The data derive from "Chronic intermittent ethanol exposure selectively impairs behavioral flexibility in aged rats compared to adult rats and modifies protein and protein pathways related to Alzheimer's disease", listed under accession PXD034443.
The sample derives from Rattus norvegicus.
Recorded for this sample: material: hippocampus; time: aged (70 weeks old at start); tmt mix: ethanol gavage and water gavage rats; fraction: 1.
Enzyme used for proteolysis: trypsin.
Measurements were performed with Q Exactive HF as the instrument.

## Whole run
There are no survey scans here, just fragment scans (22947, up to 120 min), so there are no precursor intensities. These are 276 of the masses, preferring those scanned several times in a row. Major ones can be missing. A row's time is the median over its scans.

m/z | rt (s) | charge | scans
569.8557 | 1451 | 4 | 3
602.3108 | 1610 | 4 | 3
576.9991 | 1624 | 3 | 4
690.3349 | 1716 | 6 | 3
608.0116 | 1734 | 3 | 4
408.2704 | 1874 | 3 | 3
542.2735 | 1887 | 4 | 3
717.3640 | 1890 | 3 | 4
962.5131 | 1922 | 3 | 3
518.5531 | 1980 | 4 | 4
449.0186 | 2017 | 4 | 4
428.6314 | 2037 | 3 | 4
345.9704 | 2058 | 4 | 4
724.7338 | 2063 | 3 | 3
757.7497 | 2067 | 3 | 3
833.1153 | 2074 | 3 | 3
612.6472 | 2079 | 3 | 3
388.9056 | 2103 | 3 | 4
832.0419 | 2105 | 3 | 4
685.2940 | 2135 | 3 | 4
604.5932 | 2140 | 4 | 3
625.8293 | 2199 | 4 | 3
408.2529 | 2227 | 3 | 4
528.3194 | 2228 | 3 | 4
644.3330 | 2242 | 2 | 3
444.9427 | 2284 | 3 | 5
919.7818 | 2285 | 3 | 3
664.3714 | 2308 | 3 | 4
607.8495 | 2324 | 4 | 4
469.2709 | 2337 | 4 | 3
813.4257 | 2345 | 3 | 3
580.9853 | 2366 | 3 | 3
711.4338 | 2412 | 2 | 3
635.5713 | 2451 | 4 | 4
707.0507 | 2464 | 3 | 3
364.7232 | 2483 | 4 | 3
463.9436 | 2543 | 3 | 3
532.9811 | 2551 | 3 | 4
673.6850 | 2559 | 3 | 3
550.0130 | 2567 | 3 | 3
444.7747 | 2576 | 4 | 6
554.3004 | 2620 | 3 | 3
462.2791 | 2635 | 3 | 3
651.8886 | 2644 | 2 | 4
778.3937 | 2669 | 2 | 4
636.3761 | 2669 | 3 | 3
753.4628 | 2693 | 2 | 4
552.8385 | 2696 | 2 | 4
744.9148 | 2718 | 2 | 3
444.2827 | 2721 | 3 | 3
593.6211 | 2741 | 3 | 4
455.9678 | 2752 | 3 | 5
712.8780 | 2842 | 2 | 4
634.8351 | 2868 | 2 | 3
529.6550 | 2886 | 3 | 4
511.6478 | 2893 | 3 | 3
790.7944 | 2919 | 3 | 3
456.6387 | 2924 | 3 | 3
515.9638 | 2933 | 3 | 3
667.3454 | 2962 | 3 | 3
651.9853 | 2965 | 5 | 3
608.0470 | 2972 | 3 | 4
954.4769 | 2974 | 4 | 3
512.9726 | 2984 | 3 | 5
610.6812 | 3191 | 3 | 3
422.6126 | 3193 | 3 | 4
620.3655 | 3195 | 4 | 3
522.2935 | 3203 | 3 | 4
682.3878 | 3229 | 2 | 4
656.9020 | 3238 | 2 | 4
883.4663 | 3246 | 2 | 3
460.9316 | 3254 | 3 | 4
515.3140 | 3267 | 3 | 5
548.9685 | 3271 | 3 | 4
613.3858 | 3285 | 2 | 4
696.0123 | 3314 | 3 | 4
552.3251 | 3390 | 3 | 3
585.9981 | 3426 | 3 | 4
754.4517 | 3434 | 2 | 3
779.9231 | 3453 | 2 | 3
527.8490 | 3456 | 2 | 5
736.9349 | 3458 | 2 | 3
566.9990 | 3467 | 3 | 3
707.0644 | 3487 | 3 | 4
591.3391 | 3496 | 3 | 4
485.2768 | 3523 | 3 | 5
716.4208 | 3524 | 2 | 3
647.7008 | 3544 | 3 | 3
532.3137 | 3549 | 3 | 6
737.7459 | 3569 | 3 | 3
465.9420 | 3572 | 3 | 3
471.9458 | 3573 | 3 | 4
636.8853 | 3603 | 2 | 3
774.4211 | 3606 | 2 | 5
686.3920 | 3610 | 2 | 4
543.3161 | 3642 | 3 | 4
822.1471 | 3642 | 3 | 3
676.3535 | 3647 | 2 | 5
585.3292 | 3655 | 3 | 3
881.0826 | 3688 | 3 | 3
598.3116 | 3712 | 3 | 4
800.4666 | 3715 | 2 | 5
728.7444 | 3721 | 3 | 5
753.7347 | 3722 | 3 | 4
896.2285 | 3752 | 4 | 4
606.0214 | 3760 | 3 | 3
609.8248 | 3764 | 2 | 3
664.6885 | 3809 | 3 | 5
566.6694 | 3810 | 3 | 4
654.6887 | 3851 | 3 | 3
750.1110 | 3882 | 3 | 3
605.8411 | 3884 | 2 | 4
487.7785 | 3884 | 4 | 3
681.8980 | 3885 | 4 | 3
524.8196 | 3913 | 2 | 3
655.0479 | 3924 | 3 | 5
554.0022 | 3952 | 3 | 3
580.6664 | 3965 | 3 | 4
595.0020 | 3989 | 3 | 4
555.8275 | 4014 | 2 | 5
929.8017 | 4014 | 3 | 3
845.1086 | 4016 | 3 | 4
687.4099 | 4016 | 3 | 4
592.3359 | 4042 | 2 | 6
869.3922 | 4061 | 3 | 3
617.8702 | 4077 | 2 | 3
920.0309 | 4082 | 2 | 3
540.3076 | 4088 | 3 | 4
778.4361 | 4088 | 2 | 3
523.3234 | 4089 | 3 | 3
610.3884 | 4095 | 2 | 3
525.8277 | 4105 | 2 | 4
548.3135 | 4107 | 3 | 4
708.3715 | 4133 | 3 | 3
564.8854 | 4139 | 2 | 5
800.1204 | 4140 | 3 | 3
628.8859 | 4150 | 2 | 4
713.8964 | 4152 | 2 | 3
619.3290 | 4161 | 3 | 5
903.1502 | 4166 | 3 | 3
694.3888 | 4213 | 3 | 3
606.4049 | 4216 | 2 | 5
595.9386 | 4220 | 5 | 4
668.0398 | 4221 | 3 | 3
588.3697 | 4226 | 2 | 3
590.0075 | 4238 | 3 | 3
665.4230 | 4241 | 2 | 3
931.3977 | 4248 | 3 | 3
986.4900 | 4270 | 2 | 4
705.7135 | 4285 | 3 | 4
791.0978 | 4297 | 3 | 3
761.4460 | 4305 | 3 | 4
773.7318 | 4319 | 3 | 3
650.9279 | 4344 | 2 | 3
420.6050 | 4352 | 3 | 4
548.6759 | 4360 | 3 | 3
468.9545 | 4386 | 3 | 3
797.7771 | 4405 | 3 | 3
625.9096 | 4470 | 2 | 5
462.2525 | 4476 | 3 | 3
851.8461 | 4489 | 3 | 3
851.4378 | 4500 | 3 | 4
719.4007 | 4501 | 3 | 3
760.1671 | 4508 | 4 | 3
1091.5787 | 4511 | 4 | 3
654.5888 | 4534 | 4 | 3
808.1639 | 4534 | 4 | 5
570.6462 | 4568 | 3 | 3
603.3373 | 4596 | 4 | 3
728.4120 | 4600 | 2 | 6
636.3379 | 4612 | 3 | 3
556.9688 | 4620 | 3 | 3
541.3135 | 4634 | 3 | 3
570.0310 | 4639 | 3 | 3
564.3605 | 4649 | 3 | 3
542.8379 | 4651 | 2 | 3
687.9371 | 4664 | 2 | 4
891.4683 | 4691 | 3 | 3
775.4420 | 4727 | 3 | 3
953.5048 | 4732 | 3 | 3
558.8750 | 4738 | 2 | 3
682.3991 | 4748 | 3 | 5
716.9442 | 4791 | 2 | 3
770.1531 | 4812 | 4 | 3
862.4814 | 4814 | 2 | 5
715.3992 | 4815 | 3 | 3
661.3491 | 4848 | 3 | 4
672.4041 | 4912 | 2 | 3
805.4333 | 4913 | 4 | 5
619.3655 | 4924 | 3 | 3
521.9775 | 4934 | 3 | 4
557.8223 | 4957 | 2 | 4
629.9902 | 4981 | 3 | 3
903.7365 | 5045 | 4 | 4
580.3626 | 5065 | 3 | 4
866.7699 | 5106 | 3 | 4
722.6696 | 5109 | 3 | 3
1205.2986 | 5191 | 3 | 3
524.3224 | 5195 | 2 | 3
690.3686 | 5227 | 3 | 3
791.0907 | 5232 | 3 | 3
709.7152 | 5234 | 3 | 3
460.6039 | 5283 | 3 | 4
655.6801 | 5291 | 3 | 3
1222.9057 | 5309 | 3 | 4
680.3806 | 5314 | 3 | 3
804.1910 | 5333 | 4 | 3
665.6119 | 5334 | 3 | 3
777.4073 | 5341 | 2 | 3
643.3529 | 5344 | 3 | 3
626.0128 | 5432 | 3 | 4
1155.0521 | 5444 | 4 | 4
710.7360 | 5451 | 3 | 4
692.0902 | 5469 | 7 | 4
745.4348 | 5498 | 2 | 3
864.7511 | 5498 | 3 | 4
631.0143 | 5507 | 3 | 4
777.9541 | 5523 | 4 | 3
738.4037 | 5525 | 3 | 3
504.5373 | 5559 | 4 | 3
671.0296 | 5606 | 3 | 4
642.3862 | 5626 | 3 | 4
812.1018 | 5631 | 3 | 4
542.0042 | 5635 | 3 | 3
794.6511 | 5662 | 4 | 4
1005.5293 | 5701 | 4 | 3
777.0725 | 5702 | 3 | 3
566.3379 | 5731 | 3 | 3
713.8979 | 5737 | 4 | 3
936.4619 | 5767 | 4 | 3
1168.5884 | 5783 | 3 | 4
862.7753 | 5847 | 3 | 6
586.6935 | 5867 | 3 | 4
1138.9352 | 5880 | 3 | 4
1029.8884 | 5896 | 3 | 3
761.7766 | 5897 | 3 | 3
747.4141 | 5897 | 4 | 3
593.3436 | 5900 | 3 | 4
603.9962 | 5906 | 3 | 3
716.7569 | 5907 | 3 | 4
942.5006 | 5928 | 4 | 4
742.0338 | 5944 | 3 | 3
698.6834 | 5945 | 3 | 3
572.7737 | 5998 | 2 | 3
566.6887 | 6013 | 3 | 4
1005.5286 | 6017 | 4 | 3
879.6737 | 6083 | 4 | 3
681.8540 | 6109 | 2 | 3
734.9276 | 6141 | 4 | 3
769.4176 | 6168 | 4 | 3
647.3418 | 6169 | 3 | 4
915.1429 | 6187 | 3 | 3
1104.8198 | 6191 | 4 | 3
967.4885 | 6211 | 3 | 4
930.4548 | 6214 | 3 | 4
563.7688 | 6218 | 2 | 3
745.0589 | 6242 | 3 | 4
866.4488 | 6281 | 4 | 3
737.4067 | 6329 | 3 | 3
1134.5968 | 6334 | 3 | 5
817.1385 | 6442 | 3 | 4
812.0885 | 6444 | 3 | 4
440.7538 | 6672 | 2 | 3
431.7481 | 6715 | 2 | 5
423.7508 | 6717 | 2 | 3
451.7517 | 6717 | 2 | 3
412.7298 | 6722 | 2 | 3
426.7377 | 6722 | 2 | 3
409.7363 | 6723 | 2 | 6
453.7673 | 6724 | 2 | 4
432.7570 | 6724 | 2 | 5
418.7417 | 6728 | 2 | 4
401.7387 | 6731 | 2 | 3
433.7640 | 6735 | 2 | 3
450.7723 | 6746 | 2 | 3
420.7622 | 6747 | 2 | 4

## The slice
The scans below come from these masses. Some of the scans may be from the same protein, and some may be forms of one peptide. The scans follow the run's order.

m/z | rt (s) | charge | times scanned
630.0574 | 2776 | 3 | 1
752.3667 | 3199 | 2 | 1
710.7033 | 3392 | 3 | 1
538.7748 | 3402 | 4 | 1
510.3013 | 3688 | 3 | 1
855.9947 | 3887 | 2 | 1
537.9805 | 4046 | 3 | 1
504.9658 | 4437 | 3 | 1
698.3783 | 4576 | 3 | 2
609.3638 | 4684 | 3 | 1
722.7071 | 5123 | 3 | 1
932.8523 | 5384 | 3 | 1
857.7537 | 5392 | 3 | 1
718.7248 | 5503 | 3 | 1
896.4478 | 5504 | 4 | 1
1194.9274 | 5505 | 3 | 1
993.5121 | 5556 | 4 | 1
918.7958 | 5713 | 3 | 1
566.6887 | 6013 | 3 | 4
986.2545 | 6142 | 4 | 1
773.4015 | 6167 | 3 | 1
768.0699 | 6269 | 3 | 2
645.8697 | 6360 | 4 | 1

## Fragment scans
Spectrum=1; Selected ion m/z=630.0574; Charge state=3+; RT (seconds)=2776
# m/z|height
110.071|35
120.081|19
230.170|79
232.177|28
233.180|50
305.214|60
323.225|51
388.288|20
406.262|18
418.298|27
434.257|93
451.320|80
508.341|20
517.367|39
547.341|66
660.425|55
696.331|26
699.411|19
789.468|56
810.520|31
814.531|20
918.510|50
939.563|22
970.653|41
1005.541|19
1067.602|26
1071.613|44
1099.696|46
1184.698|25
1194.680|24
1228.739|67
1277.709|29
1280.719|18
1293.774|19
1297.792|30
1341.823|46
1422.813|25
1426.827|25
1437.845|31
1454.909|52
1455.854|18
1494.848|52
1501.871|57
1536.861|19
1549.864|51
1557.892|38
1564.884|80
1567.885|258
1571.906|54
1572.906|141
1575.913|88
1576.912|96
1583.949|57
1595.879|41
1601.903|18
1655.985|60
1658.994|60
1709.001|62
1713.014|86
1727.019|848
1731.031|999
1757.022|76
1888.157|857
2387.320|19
Explained peaks: y1+ = 451.320, y3+ = 970.653, y4+ = 1099.696, y5+ = 1228.739, y6+ = 1341.823, y7+ = 1454.909, b1+ = 434.257, b2+ = 547.341, b3+ = 660.425, b4+ = 789.468, b5+ = 918.510, b6+ = 1005.541, b7+ = 1437.845, a1+ = 406.262, prec+ = 1888.157, intact tag = 305.214
Assignment: (+304.21)-ELIEESK(+304.21)K(+304.21) (strong)
From: G-patch domain and KOW motifs-containing protein (Gpkow, G3V8Z3)

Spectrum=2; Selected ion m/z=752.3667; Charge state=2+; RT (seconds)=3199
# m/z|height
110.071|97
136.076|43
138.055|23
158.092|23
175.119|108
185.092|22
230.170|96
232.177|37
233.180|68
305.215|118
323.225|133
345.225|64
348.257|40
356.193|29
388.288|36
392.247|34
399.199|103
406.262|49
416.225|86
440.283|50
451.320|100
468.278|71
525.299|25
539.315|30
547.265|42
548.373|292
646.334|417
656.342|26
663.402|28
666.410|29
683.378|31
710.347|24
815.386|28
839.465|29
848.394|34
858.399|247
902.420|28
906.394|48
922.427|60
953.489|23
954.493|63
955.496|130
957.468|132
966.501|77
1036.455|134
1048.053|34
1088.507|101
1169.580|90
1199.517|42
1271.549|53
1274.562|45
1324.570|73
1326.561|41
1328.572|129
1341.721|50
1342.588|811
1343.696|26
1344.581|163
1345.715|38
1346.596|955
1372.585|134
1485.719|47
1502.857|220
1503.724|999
Explained peaks: y1+ = 175.119, y4+ = 416.225, y5+ = 547.265, y6+ = 646.334, y8+ = 848.394, y10+ = 1036.455, b1+ = 468.278, b2+ = 525.299, b3+ = 656.342, b5+ = 858.399, b6+ = 957.468, b7+ = 1088.507, y1-NH3+ = 158.092, y4-NH3+ = 399.199, a1+ = 440.283, prec+ = 1503.724, immonium Y = 136.076, intact tag = 305.215
Assignment: (+304.21)-YGMSDVMPSGR (very strong)
From: Pumilio homolog 1 (Pum1, A6ISP6)

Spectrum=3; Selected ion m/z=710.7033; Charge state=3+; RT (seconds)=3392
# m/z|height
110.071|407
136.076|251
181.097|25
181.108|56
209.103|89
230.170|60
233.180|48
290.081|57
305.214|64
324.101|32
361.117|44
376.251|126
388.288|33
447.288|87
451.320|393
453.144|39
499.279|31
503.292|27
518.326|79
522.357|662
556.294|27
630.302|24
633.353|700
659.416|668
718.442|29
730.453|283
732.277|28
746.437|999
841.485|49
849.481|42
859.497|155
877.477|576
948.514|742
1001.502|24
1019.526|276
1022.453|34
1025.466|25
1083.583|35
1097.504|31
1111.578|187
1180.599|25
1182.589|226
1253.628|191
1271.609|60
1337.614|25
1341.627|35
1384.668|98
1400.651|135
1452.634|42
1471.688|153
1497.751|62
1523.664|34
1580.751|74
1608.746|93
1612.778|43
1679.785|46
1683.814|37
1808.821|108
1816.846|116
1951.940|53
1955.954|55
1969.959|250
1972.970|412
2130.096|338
Explained peaks: y1+ = 451.320, y2+ = 522.357, y3+ = 659.416, y4+ = 730.453, y5+ = 859.497, y6+ = 1019.526, y7+ = 1182.589, y8+ = 1253.628, y9+ = 1384.668, y10+ = 1497.751, y11+ = 1612.778, y12+ = 1683.814, b1+ = 376.251, b2+ = 447.288, b3+ = 518.326, b4+ = 633.353, b5+ = 746.437, b6+ = 877.477, b7+ = 948.514, b8+ = 1111.578, b9+ = 1271.609, b10+ = 1400.651, b11+ = 1471.688, b12+ = 1608.746, b13+ = 1679.785, y5-H2O+ = 841.485, a5+ = 718.442, a6+ = 849.481, a8+ = 1083.583, a12+ = 1580.751, prec+ = 2130.096, int. AH-CO = 181.108, int. AH = 209.103, int. C(+57.02)E = 290.081, int. YC(+57.02) = 324.101, int. C(+57.02)EA = 361.117, int. YC(+57.02)E = 453.144, immonium H = 110.071, immonium Y = 136.076, intact tag = 305.214
Assignment: (+304.21)-AAADLMAYC(+57.02)EAHAK(+304.21) (very strong)
From: Guanine nucleotide-binding protein subunit gamma (A0A9X9ZA26)

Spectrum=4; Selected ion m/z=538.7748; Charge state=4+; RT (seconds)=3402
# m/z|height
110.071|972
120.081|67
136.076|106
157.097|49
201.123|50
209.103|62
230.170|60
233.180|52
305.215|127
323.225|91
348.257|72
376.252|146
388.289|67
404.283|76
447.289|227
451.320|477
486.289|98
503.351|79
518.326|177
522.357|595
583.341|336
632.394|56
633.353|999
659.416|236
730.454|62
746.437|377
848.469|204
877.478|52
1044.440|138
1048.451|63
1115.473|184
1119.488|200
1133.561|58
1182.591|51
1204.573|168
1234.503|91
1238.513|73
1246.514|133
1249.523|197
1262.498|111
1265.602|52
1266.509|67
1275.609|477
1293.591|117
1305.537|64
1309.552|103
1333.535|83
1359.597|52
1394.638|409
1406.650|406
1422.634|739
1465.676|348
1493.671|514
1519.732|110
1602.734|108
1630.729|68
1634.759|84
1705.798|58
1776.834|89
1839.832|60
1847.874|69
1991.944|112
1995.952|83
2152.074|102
Explained peaks: none made
Assignment: unassigned

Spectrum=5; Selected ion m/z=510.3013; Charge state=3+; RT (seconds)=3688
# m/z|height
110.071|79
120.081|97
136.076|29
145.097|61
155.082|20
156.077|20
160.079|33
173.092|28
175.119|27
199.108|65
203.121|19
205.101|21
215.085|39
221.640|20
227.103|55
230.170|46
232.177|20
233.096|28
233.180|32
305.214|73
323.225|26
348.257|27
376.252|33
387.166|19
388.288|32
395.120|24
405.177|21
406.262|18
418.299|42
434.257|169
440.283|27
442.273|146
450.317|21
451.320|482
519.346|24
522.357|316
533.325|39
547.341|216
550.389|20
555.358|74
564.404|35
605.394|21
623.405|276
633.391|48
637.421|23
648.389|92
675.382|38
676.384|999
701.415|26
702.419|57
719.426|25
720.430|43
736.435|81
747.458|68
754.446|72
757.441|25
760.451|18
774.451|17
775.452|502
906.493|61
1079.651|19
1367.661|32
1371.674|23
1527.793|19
Explained peaks: y1+ = 451.320, y2+ = 522.357, y3+ = 623.405, y4+ = 754.446, b1+ = 434.257, b2+ = 547.341, b3+ = 676.384, b4+ = 775.452, b5+ = 906.493, y3-H2O+ = 605.394, y4-H2O+ = 736.435, b4-H2O+ = 757.441, a1+ = 406.262, a2+ = 519.346, a3+ = 648.389, a4+ = 747.458, int. TA-CO = 145.097, int. TA-H2O = 155.082, int. TA = 173.092, int. MT-CO = 205.101, int. MT-H2O = 215.085, int. MT = 233.096, intact tag = 305.214
Assignment: (+304.21)-ELEVMTAK(+304.21) (very strong)
From: Nuclear mitotic apparatus protein 1 (Numa1, F1LW91)

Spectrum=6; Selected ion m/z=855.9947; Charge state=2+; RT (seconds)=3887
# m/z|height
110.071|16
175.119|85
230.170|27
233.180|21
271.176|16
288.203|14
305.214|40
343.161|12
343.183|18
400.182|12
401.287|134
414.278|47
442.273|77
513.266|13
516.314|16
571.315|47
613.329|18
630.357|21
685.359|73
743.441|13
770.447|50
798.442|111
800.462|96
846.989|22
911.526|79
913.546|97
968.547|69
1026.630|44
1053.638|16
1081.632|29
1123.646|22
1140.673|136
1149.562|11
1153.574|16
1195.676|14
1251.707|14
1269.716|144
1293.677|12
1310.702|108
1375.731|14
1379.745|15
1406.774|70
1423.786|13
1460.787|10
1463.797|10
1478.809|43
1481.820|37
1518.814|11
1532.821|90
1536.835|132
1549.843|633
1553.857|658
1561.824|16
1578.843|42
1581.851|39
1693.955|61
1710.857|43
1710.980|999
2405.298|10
Explained peaks: y1+ = 175.119, y2+ = 288.203, y3+ = 401.287, y4+ = 516.314, y5+ = 630.357, y6+ = 743.441, y7+ = 800.462, y8+ = 913.546, y9+ = 1026.630, y10+ = 1140.673, y11+ = 1269.716, b1+ = 442.273, b2+ = 571.315, b3+ = 685.359, b4+ = 798.442, b5+ = 911.526, b6+ = 968.547, b7+ = 1081.632, b8+ = 1195.676, b9+ = 1310.702, b10+ = 1423.786, y2-NH3+ = 271.176, y5-NH3+ = 613.329, y10-NH3+ = 1123.646, y11-H2O+ = 1251.707, b9-NH3+ = 1293.677, a1+ = 414.278, a4+ = 770.447, a7+ = 1053.638, prec-H2O++ = 846.989, prec+ = 1710.980, int. IND = 343.161, int. GIND = 400.182, immonium H = 110.071, intact tag = 305.214
Assignment: (+304.21)-HENIIGINDIIR (very strong)
From: Mitogen-activated protein kinase 1 (Mapk1, P63086)

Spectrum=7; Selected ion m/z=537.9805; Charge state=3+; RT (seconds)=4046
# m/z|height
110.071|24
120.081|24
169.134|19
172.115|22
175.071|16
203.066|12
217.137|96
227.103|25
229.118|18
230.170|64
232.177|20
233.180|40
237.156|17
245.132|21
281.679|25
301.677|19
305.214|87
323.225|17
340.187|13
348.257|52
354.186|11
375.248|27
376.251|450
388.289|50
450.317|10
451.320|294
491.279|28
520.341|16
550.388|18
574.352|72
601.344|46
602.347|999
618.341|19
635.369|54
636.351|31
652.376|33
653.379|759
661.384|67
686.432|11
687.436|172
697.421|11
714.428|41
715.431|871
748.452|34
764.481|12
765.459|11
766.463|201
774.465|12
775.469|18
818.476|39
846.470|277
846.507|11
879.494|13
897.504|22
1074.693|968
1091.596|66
Explained peaks: y1+ = 451.320, y3+ = 653.379, y4+ = 766.463, y5+ = 897.504, b1+ = 376.251, b3+ = 602.347, b4+ = 715.431, b5+ = 846.470, y2-H2O+ = 520.341, y3-H2O+ = 635.369, y3-NH3+ = 636.351, y4-H2O+ = 748.452, y5-H2O+ = 879.494, b4-H2O+ = 697.421, a1+ = 348.257, a3+ = 574.352, a4+ = 687.436, a5+ = 818.476, int. N(+0.98)S-CO = 175.071, int. N(+0.98)S = 203.066, int. IM-CO = 217.137, int. PE = 227.103, int. LN(+0.98) = 229.118, int. IM = 245.132, int. PEI = 340.187, intact tag = 305.214
Assignment: (+304.21)-APEIMLN(+0.98)SK(+304.21) (very strong)
From: Mitogen-activated protein kinase 1 (Mapk1, P63086) (or a close relative)

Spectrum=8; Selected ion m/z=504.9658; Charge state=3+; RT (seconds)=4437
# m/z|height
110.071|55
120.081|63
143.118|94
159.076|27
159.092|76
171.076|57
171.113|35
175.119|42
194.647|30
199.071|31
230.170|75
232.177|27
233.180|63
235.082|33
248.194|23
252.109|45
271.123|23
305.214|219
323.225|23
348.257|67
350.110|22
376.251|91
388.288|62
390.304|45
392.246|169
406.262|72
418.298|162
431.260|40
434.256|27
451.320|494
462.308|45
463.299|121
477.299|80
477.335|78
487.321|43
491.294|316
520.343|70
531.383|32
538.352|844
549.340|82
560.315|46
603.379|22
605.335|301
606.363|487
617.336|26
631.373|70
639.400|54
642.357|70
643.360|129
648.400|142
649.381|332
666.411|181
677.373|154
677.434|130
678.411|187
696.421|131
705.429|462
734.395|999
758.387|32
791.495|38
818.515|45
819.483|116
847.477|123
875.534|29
Explained peaks: y1+ = 451.320, y2+ = 538.352, y3+ = 666.411, b1+ = 491.294, b2+ = 677.373, b3+ = 734.395, b4+ = 847.477, y2-H2O+ = 520.343, y3-H2O+ = 648.400, y5-NH3+ = 819.483, a1+ = 463.299, a2+ = 649.381, int. GL-CO = 143.118, int. GL = 171.113, immonium W = 159.092, intact tag = 305.214
Assignment: (+304.21)-WWGLQSK(+304.21) (very strong)
From: Phosphatidylinositol transfer protein beta isoform (Pitpnb, P53812)
Apparently also in the isolation window: (+304.21)-LMGVLGTSK(+304.21) (3+, m/z 505.31): b2+ = 549.340, b3+ = 606.363, y3+ = 639.400, y4+ = 696.421, b4+ = 705.429, b5+ = 818.515, b6+ = 875.534

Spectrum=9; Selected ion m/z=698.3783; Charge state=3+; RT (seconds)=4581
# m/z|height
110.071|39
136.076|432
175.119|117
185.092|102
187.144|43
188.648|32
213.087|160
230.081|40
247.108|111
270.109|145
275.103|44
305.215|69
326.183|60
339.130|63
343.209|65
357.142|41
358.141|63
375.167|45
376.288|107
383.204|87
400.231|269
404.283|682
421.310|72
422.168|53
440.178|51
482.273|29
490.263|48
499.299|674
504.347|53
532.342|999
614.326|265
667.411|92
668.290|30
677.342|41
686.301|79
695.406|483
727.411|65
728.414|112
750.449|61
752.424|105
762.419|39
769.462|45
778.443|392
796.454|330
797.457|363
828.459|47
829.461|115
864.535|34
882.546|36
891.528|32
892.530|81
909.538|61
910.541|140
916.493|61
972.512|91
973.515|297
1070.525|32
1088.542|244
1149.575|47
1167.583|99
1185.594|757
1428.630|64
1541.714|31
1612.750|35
Explained peaks: y1+ = 175.119, y3+ = 343.209, y4+ = 400.231, y5+ = 499.299, y6+ = 614.326, y7+ = 727.411, y8+ = 828.459, y10+ = 972.512, b1+ = 404.283, b2+ = 532.342, b3+ = 695.406, b4+ = 796.454, b5+ = 909.538, y3-NH3+ = 326.183, y4-NH3+ = 383.204, y5-NH3+ = 482.273, b4-H2O+ = 778.443, b5-H2O+ = 891.528, a1+ = 376.288, a2+ = 504.347, a3+ = 667.411, int. PD-CO = 185.092, int. PD = 213.087, int. PDG = 270.109, int. PDGS = 357.142, immonium Y = 136.076, intact tag = 305.215
Assignment: (+304.21)-VQYTLPDGSTLDVGPAR (very strong)
From: a variant or close relative of Alpha-centractin (Actr1a, P85515)

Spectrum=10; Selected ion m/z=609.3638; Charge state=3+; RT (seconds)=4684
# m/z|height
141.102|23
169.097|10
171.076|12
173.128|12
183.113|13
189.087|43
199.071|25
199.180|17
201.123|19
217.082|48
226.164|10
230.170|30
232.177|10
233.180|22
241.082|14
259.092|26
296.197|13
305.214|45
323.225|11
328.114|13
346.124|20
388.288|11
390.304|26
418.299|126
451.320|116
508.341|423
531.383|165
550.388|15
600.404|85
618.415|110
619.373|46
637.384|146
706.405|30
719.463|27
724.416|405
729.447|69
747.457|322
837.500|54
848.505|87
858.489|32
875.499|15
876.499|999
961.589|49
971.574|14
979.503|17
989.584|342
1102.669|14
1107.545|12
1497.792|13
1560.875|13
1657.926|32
Explained peaks: y1+ = 451.320, y1++ = 226.164, y2+ = 508.341, y3+ = 637.384, y4+ = 724.416, y5+ = 837.500, b1+ = 418.299, b2+ = 531.383, b3+ = 618.415, b4+ = 747.457, b5+ = 876.499, b6+ = 989.584, b7+ = 1102.669, y3-H2O+ = 619.373, y4-H2O+ = 706.405, b3-H2O+ = 600.404, b4-H2O+ = 729.447, b5-H2O+ = 858.489, b6-H2O+ = 971.574, a1+ = 390.304, a4+ = 719.463, a5+ = 848.505, a6+ = 961.589, int. LS-CO = 173.128, int. LS-H2O = 183.113, int. SE-CO = 189.087, int. SE-H2O = 199.071, int. LS = 201.123, int. SE = 217.082, int. EE-H2O = 241.082, int. EE = 259.092, int. SEE-H2O = 328.114, int. SEE = 346.124, intact tag = 305.214
Assignment: (+304.21)-ILSEELISEGK(+304.21) (very strong)
From: ADP-sugar pyrophosphatase (Nudt5, Q6AY63)

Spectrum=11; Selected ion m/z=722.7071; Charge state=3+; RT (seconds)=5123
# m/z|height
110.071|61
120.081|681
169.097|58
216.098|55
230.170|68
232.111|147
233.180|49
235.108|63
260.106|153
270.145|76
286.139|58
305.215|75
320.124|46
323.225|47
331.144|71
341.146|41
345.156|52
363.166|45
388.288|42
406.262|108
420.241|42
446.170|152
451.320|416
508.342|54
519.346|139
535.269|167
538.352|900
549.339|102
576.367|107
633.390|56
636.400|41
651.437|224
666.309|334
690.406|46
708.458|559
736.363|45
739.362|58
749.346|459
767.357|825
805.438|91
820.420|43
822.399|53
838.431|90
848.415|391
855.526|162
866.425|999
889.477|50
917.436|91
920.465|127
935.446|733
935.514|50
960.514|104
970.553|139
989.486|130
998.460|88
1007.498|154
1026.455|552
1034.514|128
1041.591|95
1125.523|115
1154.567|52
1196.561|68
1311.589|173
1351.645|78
Explained peaks: y1+ = 451.320, y2+ = 538.352, y3+ = 651.437, y4+ = 708.458, y5+ = 855.526, y6+ = 970.553, y7+ = 1041.591, b1+ = 420.241, b2+ = 535.269, b3+ = 666.309, b4+ = 767.357, b5+ = 866.425, b6+ = 1026.455, b7+ = 1125.523, b8+ = 1196.561, b9+ = 1311.589, b4-H2O+ = 749.346, b5-H2O+ = 848.415, a4+ = 739.362, a5+ = 838.431, a6+ = 998.460, int. VC(+57.02)-CO = 232.111, int. VC(+57.02) = 260.106, int. VAD = 286.139, int. DFG = 320.124, int. C(+57.02)VA = 331.144, int. C(+57.02)VAD = 446.170, immonium F = 120.081, intact tag = 305.215
Assignment: (+304.21)-DDMTVC(+57.02)VADFGLSK(+304.21) (very strong)
From: Tyrosine-protein kinase Mer (Mertk, P57097)

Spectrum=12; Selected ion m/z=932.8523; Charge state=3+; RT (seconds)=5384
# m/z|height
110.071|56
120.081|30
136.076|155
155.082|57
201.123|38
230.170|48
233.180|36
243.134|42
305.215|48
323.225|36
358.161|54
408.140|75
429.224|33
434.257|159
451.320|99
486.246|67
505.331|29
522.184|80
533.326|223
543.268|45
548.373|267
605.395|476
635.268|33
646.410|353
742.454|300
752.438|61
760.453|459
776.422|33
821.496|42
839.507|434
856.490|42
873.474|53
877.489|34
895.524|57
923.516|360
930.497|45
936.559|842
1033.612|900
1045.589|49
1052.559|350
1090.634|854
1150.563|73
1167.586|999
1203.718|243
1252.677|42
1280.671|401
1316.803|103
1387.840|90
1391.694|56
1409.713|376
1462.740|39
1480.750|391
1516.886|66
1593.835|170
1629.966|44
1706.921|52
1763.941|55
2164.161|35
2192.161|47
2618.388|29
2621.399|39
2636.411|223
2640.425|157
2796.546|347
Explained peaks: y1+ = 451.320, y2+ = 548.373, y3+ = 605.395, y4+ = 742.454, y5+ = 839.507, y6+ = 936.559, y7+ = 1033.612, y8+ = 1090.634, y9+ = 1203.718, y10+ = 1316.803, y11+ = 1387.840, y12+ = 1516.886, y13+ = 1629.966, b1+ = 434.257, b2+ = 533.326, b3+ = 646.410, b4+ = 760.453, b5+ = 923.516, b6+ = 1052.559, b7+ = 1167.586, b8+ = 1280.671, b9+ = 1409.713, b10+ = 1480.750, b11+ = 1593.835, b12+ = 1706.921, b13+ = 1763.941, b17+ = 2192.161, b7-NH3+ = 1150.563, b9-H2O+ = 1391.694, b10-H2O+ = 1462.740, a2+ = 505.331, a5+ = 895.524, a8+ = 1252.677, a17+ = 2164.161, prec+ = 2796.546, int. GP = 155.082, int. IE = 243.134, int. EDI = 358.161, int. YED = 408.140, int. PPPH = 429.224, int. PPPHG = 486.246, int. NYED = 522.184, immonium H = 110.071, immonium Y = 136.076, intact tag = 305.215
Assignment: (+304.21)-EVINYEDIEALIGPPPHGPK(+304.21) (very strong)
From: Mitochondrial inner membrane m-AAA protease component paraplegin (Spg7, Q7TT47)

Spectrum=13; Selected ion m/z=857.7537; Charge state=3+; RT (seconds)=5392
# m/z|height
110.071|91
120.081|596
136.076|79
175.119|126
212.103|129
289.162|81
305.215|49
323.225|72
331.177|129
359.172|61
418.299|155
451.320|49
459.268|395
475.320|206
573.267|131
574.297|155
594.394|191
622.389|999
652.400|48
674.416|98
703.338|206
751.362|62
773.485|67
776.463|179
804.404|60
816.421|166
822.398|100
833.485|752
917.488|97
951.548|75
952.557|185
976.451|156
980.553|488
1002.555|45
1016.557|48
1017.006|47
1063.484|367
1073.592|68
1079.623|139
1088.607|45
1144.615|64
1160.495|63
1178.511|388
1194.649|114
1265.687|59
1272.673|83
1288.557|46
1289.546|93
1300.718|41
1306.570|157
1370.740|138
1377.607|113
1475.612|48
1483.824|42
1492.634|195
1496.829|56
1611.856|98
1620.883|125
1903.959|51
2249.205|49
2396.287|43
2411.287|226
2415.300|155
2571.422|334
Explained peaks: y1+ = 175.119, y2+ = 289.162, y4+ = 459.268, y5+ = 574.297, y6+ = 703.338, y7+ = 816.421, y8+ = 976.451, y9+ = 1063.484, y10+ = 1178.511, y11+ = 1306.570, y12+ = 1377.607, y13+ = 1492.634, b1+ = 418.299, b2+ = 475.320, b3+ = 622.389, b5+ = 776.463, b6+ = 833.485, b7+ = 980.553, b8+ = 1079.623, b9+ = 1194.649, b10+ = 1265.687, y10-H2O+ = 1160.495, y11-H2O+ = 1288.557, y11-NH3+ = 1289.546, y13-NH3+ = 1475.612, a3+ = 594.394, a7+ = 952.557, int. PGG = 212.103, int. GFPG = 359.172, int. PGGFVD = 573.267, immonium F = 120.081, intact tag = 305.215
Assignment: (+304.21)-LGFPGGFVDAQDSC(+57.02)LEDGLNR (very strong)
From: U8 snoRNA-decapping enzyme (Nudt16, G3V7P6)

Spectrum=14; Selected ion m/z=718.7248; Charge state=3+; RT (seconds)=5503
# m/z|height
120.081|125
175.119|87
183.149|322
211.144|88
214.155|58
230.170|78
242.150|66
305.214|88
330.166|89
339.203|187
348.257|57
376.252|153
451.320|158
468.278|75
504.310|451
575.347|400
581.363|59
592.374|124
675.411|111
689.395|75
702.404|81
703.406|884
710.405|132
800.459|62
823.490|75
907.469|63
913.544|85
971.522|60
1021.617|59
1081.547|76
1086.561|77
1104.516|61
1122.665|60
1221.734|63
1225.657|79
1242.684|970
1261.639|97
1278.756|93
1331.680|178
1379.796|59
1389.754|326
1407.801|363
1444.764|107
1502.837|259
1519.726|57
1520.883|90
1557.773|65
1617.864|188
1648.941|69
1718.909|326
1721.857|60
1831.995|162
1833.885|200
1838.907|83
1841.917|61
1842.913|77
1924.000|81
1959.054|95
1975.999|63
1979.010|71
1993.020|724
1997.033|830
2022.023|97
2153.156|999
Explained peaks: y1+ = 451.320, y6++ = 504.310, b1+ = 468.278, b10+ = 1519.726, immonium F = 120.081, intact tag = 305.214
Assignment: (+304.21)-YGAM(+15.99)FQEQLMALK(+304.21) (very weak); or (+304.21)-YGAMFQEQLM(+15.99)ALK(+304.21) (very weak)
From: Nuclear mitotic apparatus protein 1 (Numa1, F1LW91), if the peptide is right

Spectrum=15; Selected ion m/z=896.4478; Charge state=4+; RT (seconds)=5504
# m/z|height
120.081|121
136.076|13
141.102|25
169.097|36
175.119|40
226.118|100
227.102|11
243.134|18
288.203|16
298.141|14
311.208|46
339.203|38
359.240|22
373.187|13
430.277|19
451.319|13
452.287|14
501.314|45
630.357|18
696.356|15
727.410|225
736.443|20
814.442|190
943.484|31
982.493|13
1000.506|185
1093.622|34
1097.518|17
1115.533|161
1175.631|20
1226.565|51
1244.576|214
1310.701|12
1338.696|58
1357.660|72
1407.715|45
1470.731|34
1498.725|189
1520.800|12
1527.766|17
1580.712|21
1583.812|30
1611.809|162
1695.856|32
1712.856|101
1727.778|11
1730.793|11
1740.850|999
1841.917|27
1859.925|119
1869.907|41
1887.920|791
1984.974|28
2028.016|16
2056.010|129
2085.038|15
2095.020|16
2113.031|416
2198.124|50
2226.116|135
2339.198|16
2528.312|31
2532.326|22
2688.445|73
Explained peaks: y1+ = 175.119, y2+ = 288.203, y3+ = 359.240, y4+ = 430.277, y5+ = 501.314, y6+ = 630.357, y7+ = 727.410, y8+ = 814.442, y9+ = 943.484, y10+ = 1000.506, y11+ = 1115.533, y12+ = 1244.576, y13+ = 1357.660, y14+ = 1470.731, y15+ = 1527.766, y17+ = 1695.856, y20+ = 2085.038, b3+ = 736.443, b8+ = 1175.631, b9+ = 1338.696, b10+ = 1498.725, b11+ = 1611.809, b12+ = 1740.850, b13+ = 1887.920, b14+ = 1984.974, b15+ = 2056.010, b16+ = 2113.031, b17+ = 2226.116, b18+ = 2339.198, y10-H2O+ = 982.493, y11-H2O+ = 1097.518, y12-H2O+ = 1226.565, b13-H2O+ = 1869.907, b16-H2O+ = 2095.020, a9+ = 1310.701, a11+ = 1583.812, a12+ = 1712.856, a13+ = 1859.925, a15+ = 2028.016, a17+ = 2198.124, int. PA-CO = 141.102, int. PA = 169.097, int. PAG = 226.118, int. PE = 227.102, int. LE = 243.134, int. PEA = 298.141, int. PAGL = 339.203, int. FPAG = 373.187, int. PAGLI = 452.287, immonium F = 120.081, immonium Y = 136.076
Assignment: (+304.21)-QFRPPMGGYC(+57.02)LEFPAGLIEDGESPEAAALR (very strong)
From: ADP-sugar pyrophosphatase (Nudt5, Q6AY63)

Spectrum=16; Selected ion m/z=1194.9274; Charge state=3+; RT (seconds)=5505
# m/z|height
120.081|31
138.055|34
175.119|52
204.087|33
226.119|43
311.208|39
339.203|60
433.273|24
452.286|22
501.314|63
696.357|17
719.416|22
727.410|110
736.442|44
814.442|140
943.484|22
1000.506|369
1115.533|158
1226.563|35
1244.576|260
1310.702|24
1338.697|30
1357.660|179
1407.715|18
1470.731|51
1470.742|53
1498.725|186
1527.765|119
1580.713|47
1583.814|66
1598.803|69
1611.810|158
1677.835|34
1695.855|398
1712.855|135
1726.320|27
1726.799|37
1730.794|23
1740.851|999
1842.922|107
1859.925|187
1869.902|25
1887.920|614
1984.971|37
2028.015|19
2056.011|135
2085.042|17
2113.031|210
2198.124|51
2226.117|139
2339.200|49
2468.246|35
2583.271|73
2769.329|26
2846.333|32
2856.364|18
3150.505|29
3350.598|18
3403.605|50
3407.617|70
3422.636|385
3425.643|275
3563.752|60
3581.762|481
The same neutral mass as scan 15, at another charge and at about the same time. The peaks in common include that scan's y10+, y11+, y12+, y13+, y14+, y15+, y17+ and y20+.
Explained peaks: y1+ = 175.119, y5+ = 501.314, y7+ = 727.410, y8+ = 814.442, y9+ = 943.484, y10+ = 1000.506, y11+ = 1115.533, y12+ = 1244.576, y13+ = 1357.660, y14+ = 1470.742, y15+ = 1527.765, y16+ = 1598.803, y17+ = 1695.855, y18+ = 1842.922, y20+ = 2085.042, y29+ = 3150.505, b1+ = 433.273, b3+ = 736.442, b9+ = 1338.697, b10+ = 1498.725, b11+ = 1611.810, b12+ = 1740.851, b13+ = 1887.920, b14+ = 1984.971, b15+ = 2056.011, b16+ = 2113.031, b17+ = 2226.117, b18+ = 2339.200, b19+ = 2468.246, b20+ = 2583.271, b22+ = 2769.329, b23+ = 2856.364, y12-H2O+ = 1226.563, y17-H2O+ = 1677.835, b3-NH3+ = 719.416, b13-H2O+ = 1869.902, a9+ = 1310.702, a10+ = 1470.731, a11+ = 1583.814, a12+ = 1712.855, a13+ = 1859.925, a15+ = 2028.015, a17+ = 2198.124, int. PAG = 226.119, int. PAGL = 339.203, int. PAGLI = 452.286, immonium F = 120.081
Assignment: (+304.21)-QFRPPMGGYC(+57.02)LEFPAGLIEDGESPEAAALR (very strong)
From: ADP-sugar pyrophosphatase (Nudt5, Q6AY63)

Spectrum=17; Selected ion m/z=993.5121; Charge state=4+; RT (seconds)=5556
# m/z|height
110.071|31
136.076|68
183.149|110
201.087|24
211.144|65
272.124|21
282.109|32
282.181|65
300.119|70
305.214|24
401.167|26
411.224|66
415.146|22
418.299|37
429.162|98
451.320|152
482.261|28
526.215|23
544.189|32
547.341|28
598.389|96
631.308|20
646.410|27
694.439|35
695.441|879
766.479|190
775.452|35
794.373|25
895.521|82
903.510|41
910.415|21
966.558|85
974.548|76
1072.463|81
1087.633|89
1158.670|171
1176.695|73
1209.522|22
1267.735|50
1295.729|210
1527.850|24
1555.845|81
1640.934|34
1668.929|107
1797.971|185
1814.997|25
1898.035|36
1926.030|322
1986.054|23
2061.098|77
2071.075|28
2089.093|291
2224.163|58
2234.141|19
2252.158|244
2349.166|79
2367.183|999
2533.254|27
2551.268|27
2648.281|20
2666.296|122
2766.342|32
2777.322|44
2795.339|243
Explained peaks: y1+ = 451.320, y2+ = 598.389, y3+ = 695.441, y4+ = 766.479, y5+ = 895.521, y6+ = 966.558, y8+ = 1176.695, b1+ = 418.299, b2+ = 547.341, b3+ = 646.410, b4+ = 775.452, b5+ = 903.510, b6+ = 974.548, b7+ = 1087.633, b8+ = 1158.670, b9+ = 1295.729, b11+ = 1555.845, b12+ = 1668.929, b13+ = 1797.971, b14+ = 1926.030, b15+ = 2089.093, b16+ = 2252.158, b17+ = 2367.183, b19+ = 2551.268, b20+ = 2666.296, b21+ = 2795.339, b15-H2O+ = 2071.075, b16-H2O+ = 2234.141, b17-H2O+ = 2349.166, b19-H2O+ = 2533.254, b20-H2O+ = 2648.281, b21-H2O+ = 2777.322, a9+ = 1267.735, a11+ = 1527.850, a12+ = 1640.934, a14+ = 1898.035, a15+ = 2061.098, a16+ = 2224.163, int. PI-CO = 183.149, int. AE = 201.087, int. PI = 211.144, int. AEA = 272.124, int. DPS-H2O = 282.109, int. PIA = 282.181, int. DPS = 300.119, int. EPIA = 411.224, int. DPSD = 415.146, int. PSDE = 429.162, int. PIAEA = 482.261, int. PSDEP = 526.215, int. PYLEQ = 631.308, int. PYLEQY = 794.373, immonium H = 110.071, immonium Y = 136.076, intact tag = 305.214
Assignment: (+304.21)-IEVEQALAHPYLEQYYDPSDEPIAEAPFK(+304.21) (very strong)
From: Mitogen-activated protein kinase 1 (Mapk1, P63086)

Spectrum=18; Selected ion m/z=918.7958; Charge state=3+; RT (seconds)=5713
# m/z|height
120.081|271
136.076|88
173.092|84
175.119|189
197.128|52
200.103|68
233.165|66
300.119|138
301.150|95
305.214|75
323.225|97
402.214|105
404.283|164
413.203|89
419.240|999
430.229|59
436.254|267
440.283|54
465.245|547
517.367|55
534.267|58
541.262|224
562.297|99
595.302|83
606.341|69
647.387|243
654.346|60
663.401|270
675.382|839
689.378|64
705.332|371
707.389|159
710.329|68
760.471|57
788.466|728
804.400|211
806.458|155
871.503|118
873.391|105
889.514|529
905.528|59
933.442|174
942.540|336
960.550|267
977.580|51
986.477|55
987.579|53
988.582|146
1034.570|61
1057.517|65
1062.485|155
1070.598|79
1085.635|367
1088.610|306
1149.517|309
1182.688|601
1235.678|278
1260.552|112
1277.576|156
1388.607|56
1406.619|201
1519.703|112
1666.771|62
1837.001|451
Explained peaks: y1+ = 175.119, y3+ = 419.240, y4+ = 534.267, y6+ = 705.332, y7+ = 804.400, y8+ = 933.442, y9+ = 1062.485, y10+ = 1149.517, y11+ = 1277.576, y12+ = 1406.619, y13+ = 1519.703, y14+ = 1666.771, b1+ = 465.245, b2+ = 562.297, b3+ = 675.382, b4+ = 788.466, b5+ = 889.514, b6+ = 960.550, b7+ = 1088.610, b8+ = 1235.678, y3-NH3+ = 402.214, y11-NH3+ = 1260.552, y12-H2O+ = 1388.607, b5-H2O+ = 871.503, b6-H2O+ = 942.540, b7-H2O+ = 1070.598, a3+ = 647.387, a4+ = 760.471, int. TA = 173.092, int. AQ = 200.103, int. TAQ = 301.150, immonium F = 120.081, intact tag = 305.214
Assignment: (+304.21)-C(+57.02)PLLTAQFLEQSEEVGNDPFR (very strong)
From: FKBP-associated protein, isoform CRA_a (Glmn, A6KPI8)

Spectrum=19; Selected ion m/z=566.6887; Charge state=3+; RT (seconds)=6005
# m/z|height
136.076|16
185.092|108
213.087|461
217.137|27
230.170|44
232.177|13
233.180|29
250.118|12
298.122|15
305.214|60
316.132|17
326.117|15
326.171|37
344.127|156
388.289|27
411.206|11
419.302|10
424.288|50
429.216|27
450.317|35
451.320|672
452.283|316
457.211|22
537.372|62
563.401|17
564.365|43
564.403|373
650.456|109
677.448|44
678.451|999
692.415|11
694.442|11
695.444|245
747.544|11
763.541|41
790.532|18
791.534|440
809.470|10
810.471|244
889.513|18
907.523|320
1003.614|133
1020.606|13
Explained peaks: y1+ = 451.320, y2+ = 564.403, y3+ = 695.444, y4+ = 810.471, y5+ = 907.523, y6+ = 1020.606, b1+ = 452.283, b3+ = 678.451, b4+ = 791.534, b6+ = 1003.614, y5-H2O+ = 889.513, a1+ = 424.288, a2+ = 537.372, a3+ = 650.456, a4+ = 763.541, int. PD-CO = 185.092, int. PD = 213.087, int. LPD = 326.171, int. PDM = 344.127, int. LPDM = 457.211, intact tag = 305.214
Assignment: (+304.21)-FLILPDMLK(+304.21) (very strong)
From: Small nuclear ribonucleoprotein Sm D3 (Snrpd3, A0ABK0L1P4)

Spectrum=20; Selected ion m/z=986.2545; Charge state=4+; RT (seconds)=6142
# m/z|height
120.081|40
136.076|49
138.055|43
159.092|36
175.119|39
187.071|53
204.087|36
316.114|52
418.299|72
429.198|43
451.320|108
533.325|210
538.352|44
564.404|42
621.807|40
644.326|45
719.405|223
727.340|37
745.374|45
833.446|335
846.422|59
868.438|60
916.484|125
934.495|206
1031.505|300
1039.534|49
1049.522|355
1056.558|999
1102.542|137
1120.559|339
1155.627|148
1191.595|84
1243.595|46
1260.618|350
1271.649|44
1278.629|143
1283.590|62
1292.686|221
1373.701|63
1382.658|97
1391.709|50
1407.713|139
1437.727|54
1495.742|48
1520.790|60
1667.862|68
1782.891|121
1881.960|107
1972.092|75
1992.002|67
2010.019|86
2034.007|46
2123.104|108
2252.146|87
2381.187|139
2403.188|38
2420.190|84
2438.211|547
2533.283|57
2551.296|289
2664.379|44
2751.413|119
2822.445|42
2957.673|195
Explained peaks: y1+ = 175.119, y5+ = 644.326, y6+ = 745.374, y7+ = 846.422, y9+ = 1056.558, y10+ = 1155.627, y11+ = 1292.686, y12+ = 1407.713, y13+ = 1520.790, y14+ = 1667.862, y15+ = 1782.891, y16+ = 1881.960, y17+ = 2010.019, y18+ = 2123.104, y19+ = 2252.146, y20+ = 2381.187, y21+ = 2438.211, y22+ = 2551.296, y23+ = 2664.379, y24+ = 2751.413, y25+ = 2822.445, b1+ = 418.299, b2+ = 533.325, b3+ = 719.405, b4+ = 833.446, b5+ = 934.495, b6+ = 1049.522, b7+ = 1120.559, b8+ = 1191.595, b9+ = 1278.629, b10+ = 1391.709, y9-NH3+ = 1039.534, y17-H2O+ = 1992.002, y21-H2O+ = 2420.190, y22-H2O+ = 2533.283, y27-H2O++ = 1495.742, b5-H2O+ = 916.484, b6-H2O+ = 1031.505, b7-H2O+ = 1102.542, b9-H2O+ = 1260.618, b10-H2O+ = 1373.701, int. DA = 187.071, int. GEE = 316.114, int. IGEE = 429.198, immonium F = 120.081, immonium W = 159.092
Assignment: (+304.21)-LDWNTDAASLIGEELQVDFLDHVPLTTHNFAR (very strong)
From: RAF proto-oncogene serine/threonine-protein kinase (Raf1, P11345)

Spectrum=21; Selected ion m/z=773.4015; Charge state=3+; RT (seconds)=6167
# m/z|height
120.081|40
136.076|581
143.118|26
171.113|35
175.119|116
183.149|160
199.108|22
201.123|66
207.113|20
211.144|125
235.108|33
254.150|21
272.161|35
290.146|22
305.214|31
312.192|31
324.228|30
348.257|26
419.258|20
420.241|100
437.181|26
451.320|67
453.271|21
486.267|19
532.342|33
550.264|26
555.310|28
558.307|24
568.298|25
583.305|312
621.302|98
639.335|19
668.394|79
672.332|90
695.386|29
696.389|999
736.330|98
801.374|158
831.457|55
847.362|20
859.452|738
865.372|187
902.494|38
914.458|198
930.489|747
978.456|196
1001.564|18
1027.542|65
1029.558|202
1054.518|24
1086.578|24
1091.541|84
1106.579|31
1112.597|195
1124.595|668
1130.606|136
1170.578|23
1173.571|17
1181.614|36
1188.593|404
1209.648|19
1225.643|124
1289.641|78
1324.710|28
Explained peaks: y1+ = 175.119, y2+ = 290.146, y3+ = 437.181, y4+ = 550.264, y5+ = 621.302, y6+ = 736.330, y7+ = 865.372, y8+ = 978.456, y9+ = 1091.541, y10+ = 1188.593, y11+ = 1289.641, b1+ = 420.241, b2+ = 583.305, b3+ = 696.389, b4+ = 859.452, b5+ = 930.489, b6+ = 1029.558, b7+ = 1130.606, y4-CH4SO+ = 486.267, y6-CH4SO+ = 672.332, y7-CH4SO+ = 801.374, y7-H2O+ = 847.362, y8-CH4SO+ = 914.458, y9-CH4SO+ = 1027.542, y10-CH4SO+ = 1124.595, y10-H2O+ = 1170.578, y11-CH4SO+ = 1225.643, y12-CH4SO+ = 1324.710, b7-H2O+ = 1112.597, b8-H2O+ = 1209.648, a2+ = 555.310, a3+ = 668.394, a4+ = 831.457, a5+ = 902.494, a6+ = 1001.564, int. AV-CO = 143.118, int. AV = 171.113, int. PL-CO = 183.149, int. TP = 199.108, int. VT = 201.123, int. YA-CO = 207.113, int. PL = 211.144, int. YA = 235.108, int. AVT-H2O = 254.150, int. AVT = 272.161, int. TPL = 312.192, int. PLL = 324.228, int. PLLE = 453.271, int. PLLED = 568.298, int. PLLEDA = 639.335, immonium Y = 136.076, intact tag = 305.214
Assignment: (+304.21)-DYIYAVTPLLEDALM(+15.99)DR (very strong)
From: Splicing factor 3B subunit 1 (Sf3b1, G3V7T6)

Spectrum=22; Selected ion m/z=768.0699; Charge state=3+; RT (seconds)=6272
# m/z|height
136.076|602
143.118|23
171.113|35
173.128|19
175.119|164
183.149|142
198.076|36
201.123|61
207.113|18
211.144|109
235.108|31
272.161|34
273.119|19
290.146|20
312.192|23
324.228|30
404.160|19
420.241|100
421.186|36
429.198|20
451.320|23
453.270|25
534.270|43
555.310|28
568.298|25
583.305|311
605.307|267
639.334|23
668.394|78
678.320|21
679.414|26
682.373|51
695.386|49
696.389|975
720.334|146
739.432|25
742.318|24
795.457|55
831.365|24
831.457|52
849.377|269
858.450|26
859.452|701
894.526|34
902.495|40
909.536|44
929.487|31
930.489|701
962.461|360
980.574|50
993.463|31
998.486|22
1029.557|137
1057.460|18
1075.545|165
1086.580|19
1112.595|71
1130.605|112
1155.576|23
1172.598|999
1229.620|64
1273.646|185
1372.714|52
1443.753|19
Against scan 21, the neutral mass is about 15.99 Da lighter. Shared peaks include that scan's b2+, b3+, b4+, b5+, b6+, b7+, y1+ and y2+. Moved by the same mass: that scan's y3+ to 421.186, y4+ to 534.270, y5+ to 605.307, y6+ to 720.334, y7+ to 849.377.
Explained peaks: y1+ = 175.119, y2+ = 290.146, y3+ = 421.186, y4+ = 534.270, y5+ = 605.307, y6+ = 720.334, y7+ = 849.377, y8+ = 962.461, y9+ = 1075.545, y10+ = 1172.598, y11+ = 1273.646, y12+ = 1372.714, y13+ = 1443.753, b1+ = 420.241, b2+ = 583.305, b3+ = 696.389, b4+ = 859.452, b5+ = 930.489, b6+ = 1029.557, b7+ = 1130.605, y2-NH3+ = 273.119, y3-NH3+ = 404.160, y7-H2O+ = 831.365, y10-NH3+ = 1155.576, b7-H2O+ = 1112.595, a2+ = 555.310, a3+ = 668.394, a4+ = 831.457, a5+ = 902.495, int. AV-CO = 143.118, int. AV = 171.113, int. VT-CO = 173.128, int. PL-CO = 183.149, int. VT = 201.123, int. YA-CO = 207.113, int. PL = 211.144, int. YA = 235.108, int. AVT = 272.161, int. TPL = 312.192, int. PLL = 324.228, int. LEDA = 429.198, int. PLLE = 453.270, int. PLLED = 568.298, int. PLLEDA = 639.334, immonium Y = 136.076
Assignment: (+304.21)-DYIYAVTPLLEDALMDR (very strong)
From: Splicing factor 3B subunit 1 (Sf3b1, G3V7T6)

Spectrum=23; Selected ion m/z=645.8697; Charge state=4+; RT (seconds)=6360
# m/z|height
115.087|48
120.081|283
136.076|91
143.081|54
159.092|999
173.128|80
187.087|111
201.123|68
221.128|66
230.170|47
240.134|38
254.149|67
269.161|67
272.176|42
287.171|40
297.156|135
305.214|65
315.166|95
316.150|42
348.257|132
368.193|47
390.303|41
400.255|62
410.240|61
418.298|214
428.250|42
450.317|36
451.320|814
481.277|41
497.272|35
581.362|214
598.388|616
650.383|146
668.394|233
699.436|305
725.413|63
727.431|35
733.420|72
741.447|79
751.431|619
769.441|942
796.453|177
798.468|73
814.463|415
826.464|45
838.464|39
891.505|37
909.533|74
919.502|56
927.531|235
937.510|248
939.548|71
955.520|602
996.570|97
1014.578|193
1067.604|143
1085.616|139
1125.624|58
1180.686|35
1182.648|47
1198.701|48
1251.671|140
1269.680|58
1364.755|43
Explained peaks: y1+ = 451.320, y2+ = 598.388, y3+ = 699.436, y4+ = 814.463, y6+ = 1014.578, y7+ = 1085.616, y8+ = 1198.701, b1+ = 418.298, b2+ = 581.362, b3+ = 668.394, b4+ = 769.441, b5+ = 955.520, b7+ = 1125.624, b8+ = 1182.648, b9+ = 1269.680, y4-H2O+ = 796.453, y5-H2O+ = 909.533, y6-H2O+ = 996.570, y7-H2O+ = 1067.604, y8-H2O+ = 1180.686, b3-H2O+ = 650.383, b4-H2O+ = 751.431, b5-H2O+ = 937.510, b9-H2O+ = 1251.671, b10-H2O+ = 1364.755, a1+ = 390.303, a4+ = 741.447, a5+ = 927.531, int. SI-CO = 173.128, int. SI = 201.123, int. IGGS = 315.166, int. SLD = 316.150, immonium F = 120.081, immonium Y = 136.076, immonium W = 159.092, intact tag = 305.214
Assignment: (+304.21)-LYSTWIGGSILASLDTFK(+304.21) (very strong)
From: Alpha-centractin (Actr1a, P85515)

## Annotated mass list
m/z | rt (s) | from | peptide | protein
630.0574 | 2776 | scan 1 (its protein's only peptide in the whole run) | (+304.21)-ELIEESK(+304.21)K(+304.21) | Gpkow (rests on one peptide)
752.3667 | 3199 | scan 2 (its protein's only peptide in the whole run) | (+304.21)-YGMSDVMPSGR | Pum1 (rests on one peptide)
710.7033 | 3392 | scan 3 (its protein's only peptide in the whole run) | (+304.21)-AAADLMAYC(+57.02)EAHAK(+304.21) | Guanine nucleotide-binding protein subunit gamma (A0A9X9ZA26) (rests on one peptide)
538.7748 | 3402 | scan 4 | unassigned | -
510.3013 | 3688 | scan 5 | (+304.21)-ELEVMTAK(+304.21) | Numa1
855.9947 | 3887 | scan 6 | (+304.21)-HENIIGINDIIR | Mapk1
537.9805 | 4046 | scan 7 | (+304.21)-APEIMLN(+0.98)SK(+304.21) | Mapk1 (or a close relative)
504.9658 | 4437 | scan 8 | (+304.21)-WWGLQSK(+304.21) | Pitpnb
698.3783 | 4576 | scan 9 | (+304.21)-VQYTLPDGSTLDVGPAR | a variant or close relative of Actr1a
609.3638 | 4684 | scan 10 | (+304.21)-ILSEELISEGK(+304.21) | Nudt5
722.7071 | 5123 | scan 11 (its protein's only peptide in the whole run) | (+304.21)-DDMTVC(+57.02)VADFGLSK(+304.21) | Mertk (rests on one peptide)
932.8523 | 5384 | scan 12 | (+304.21)-EVINYEDIEALIGPPPHGPK(+304.21) | Spg7
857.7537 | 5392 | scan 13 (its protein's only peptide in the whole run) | (+304.21)-LGFPGGFVDAQDSC(+57.02)LEDGLNR | Nudt16 (rests on one peptide)
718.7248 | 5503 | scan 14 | (+304.21)-YGAM(+15.99)FQEQLMALK(+304.21) (only a guess) | Numa1, if the peptide is right
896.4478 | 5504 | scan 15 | (+304.21)-QFRPPMGGYC(+57.02)LEFPAGLIEDGESPEAAALR | Nudt5
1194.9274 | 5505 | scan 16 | (+304.21)-QFRPPMGGYC(+57.02)LEFPAGLIEDGESPEAAALR | Nudt5
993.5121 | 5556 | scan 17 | (+304.21)-IEVEQALAHPYLEQYYDPSDEPIAEAPFK(+304.21) | Mapk1
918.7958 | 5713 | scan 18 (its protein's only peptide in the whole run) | (+304.21)-C(+57.02)PLLTAQFLEQSEEVGNDPFR | Glmn (rests on one peptide)
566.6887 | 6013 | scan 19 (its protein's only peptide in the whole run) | (+304.21)-FLILPDMLK(+304.21) | Snrpd3 (rests on one peptide)
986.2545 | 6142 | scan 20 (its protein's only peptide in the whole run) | (+304.21)-LDWNTDAASLIGEELQVDFLDHVPLTTHNFAR | Raf1 (rests on one peptide)
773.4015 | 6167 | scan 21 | (+304.21)-DYIYAVTPLLEDALM(+15.99)DR | Sf3b1
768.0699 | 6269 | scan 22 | (+304.21)-DYIYAVTPLLEDALMDR | Sf3b1
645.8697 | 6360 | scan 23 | (+304.21)-LYSTWIGGSILASLDTFK(+304.21) | Actr1a

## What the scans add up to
- Scans 6, 7 and 17: 3 peptides of Mitogen-activated protein kinase 1 (Mapk1, P63086). These scans cover residues 78-89, 193-201 and 300-328 of its 358 residues. 1 of the peptides could also come from a close relative.
- Scans 9 and 23: 2 peptides of Alpha-centractin (Actr1a, P85515) or of its close relatives.
- Scans 10, 15 and 16: 2 peptides of ADP-sugar pyrophosphatase (Nudt5, Q6AY63). These scans cover residues 17-27 and 82-111 of its 219 residues.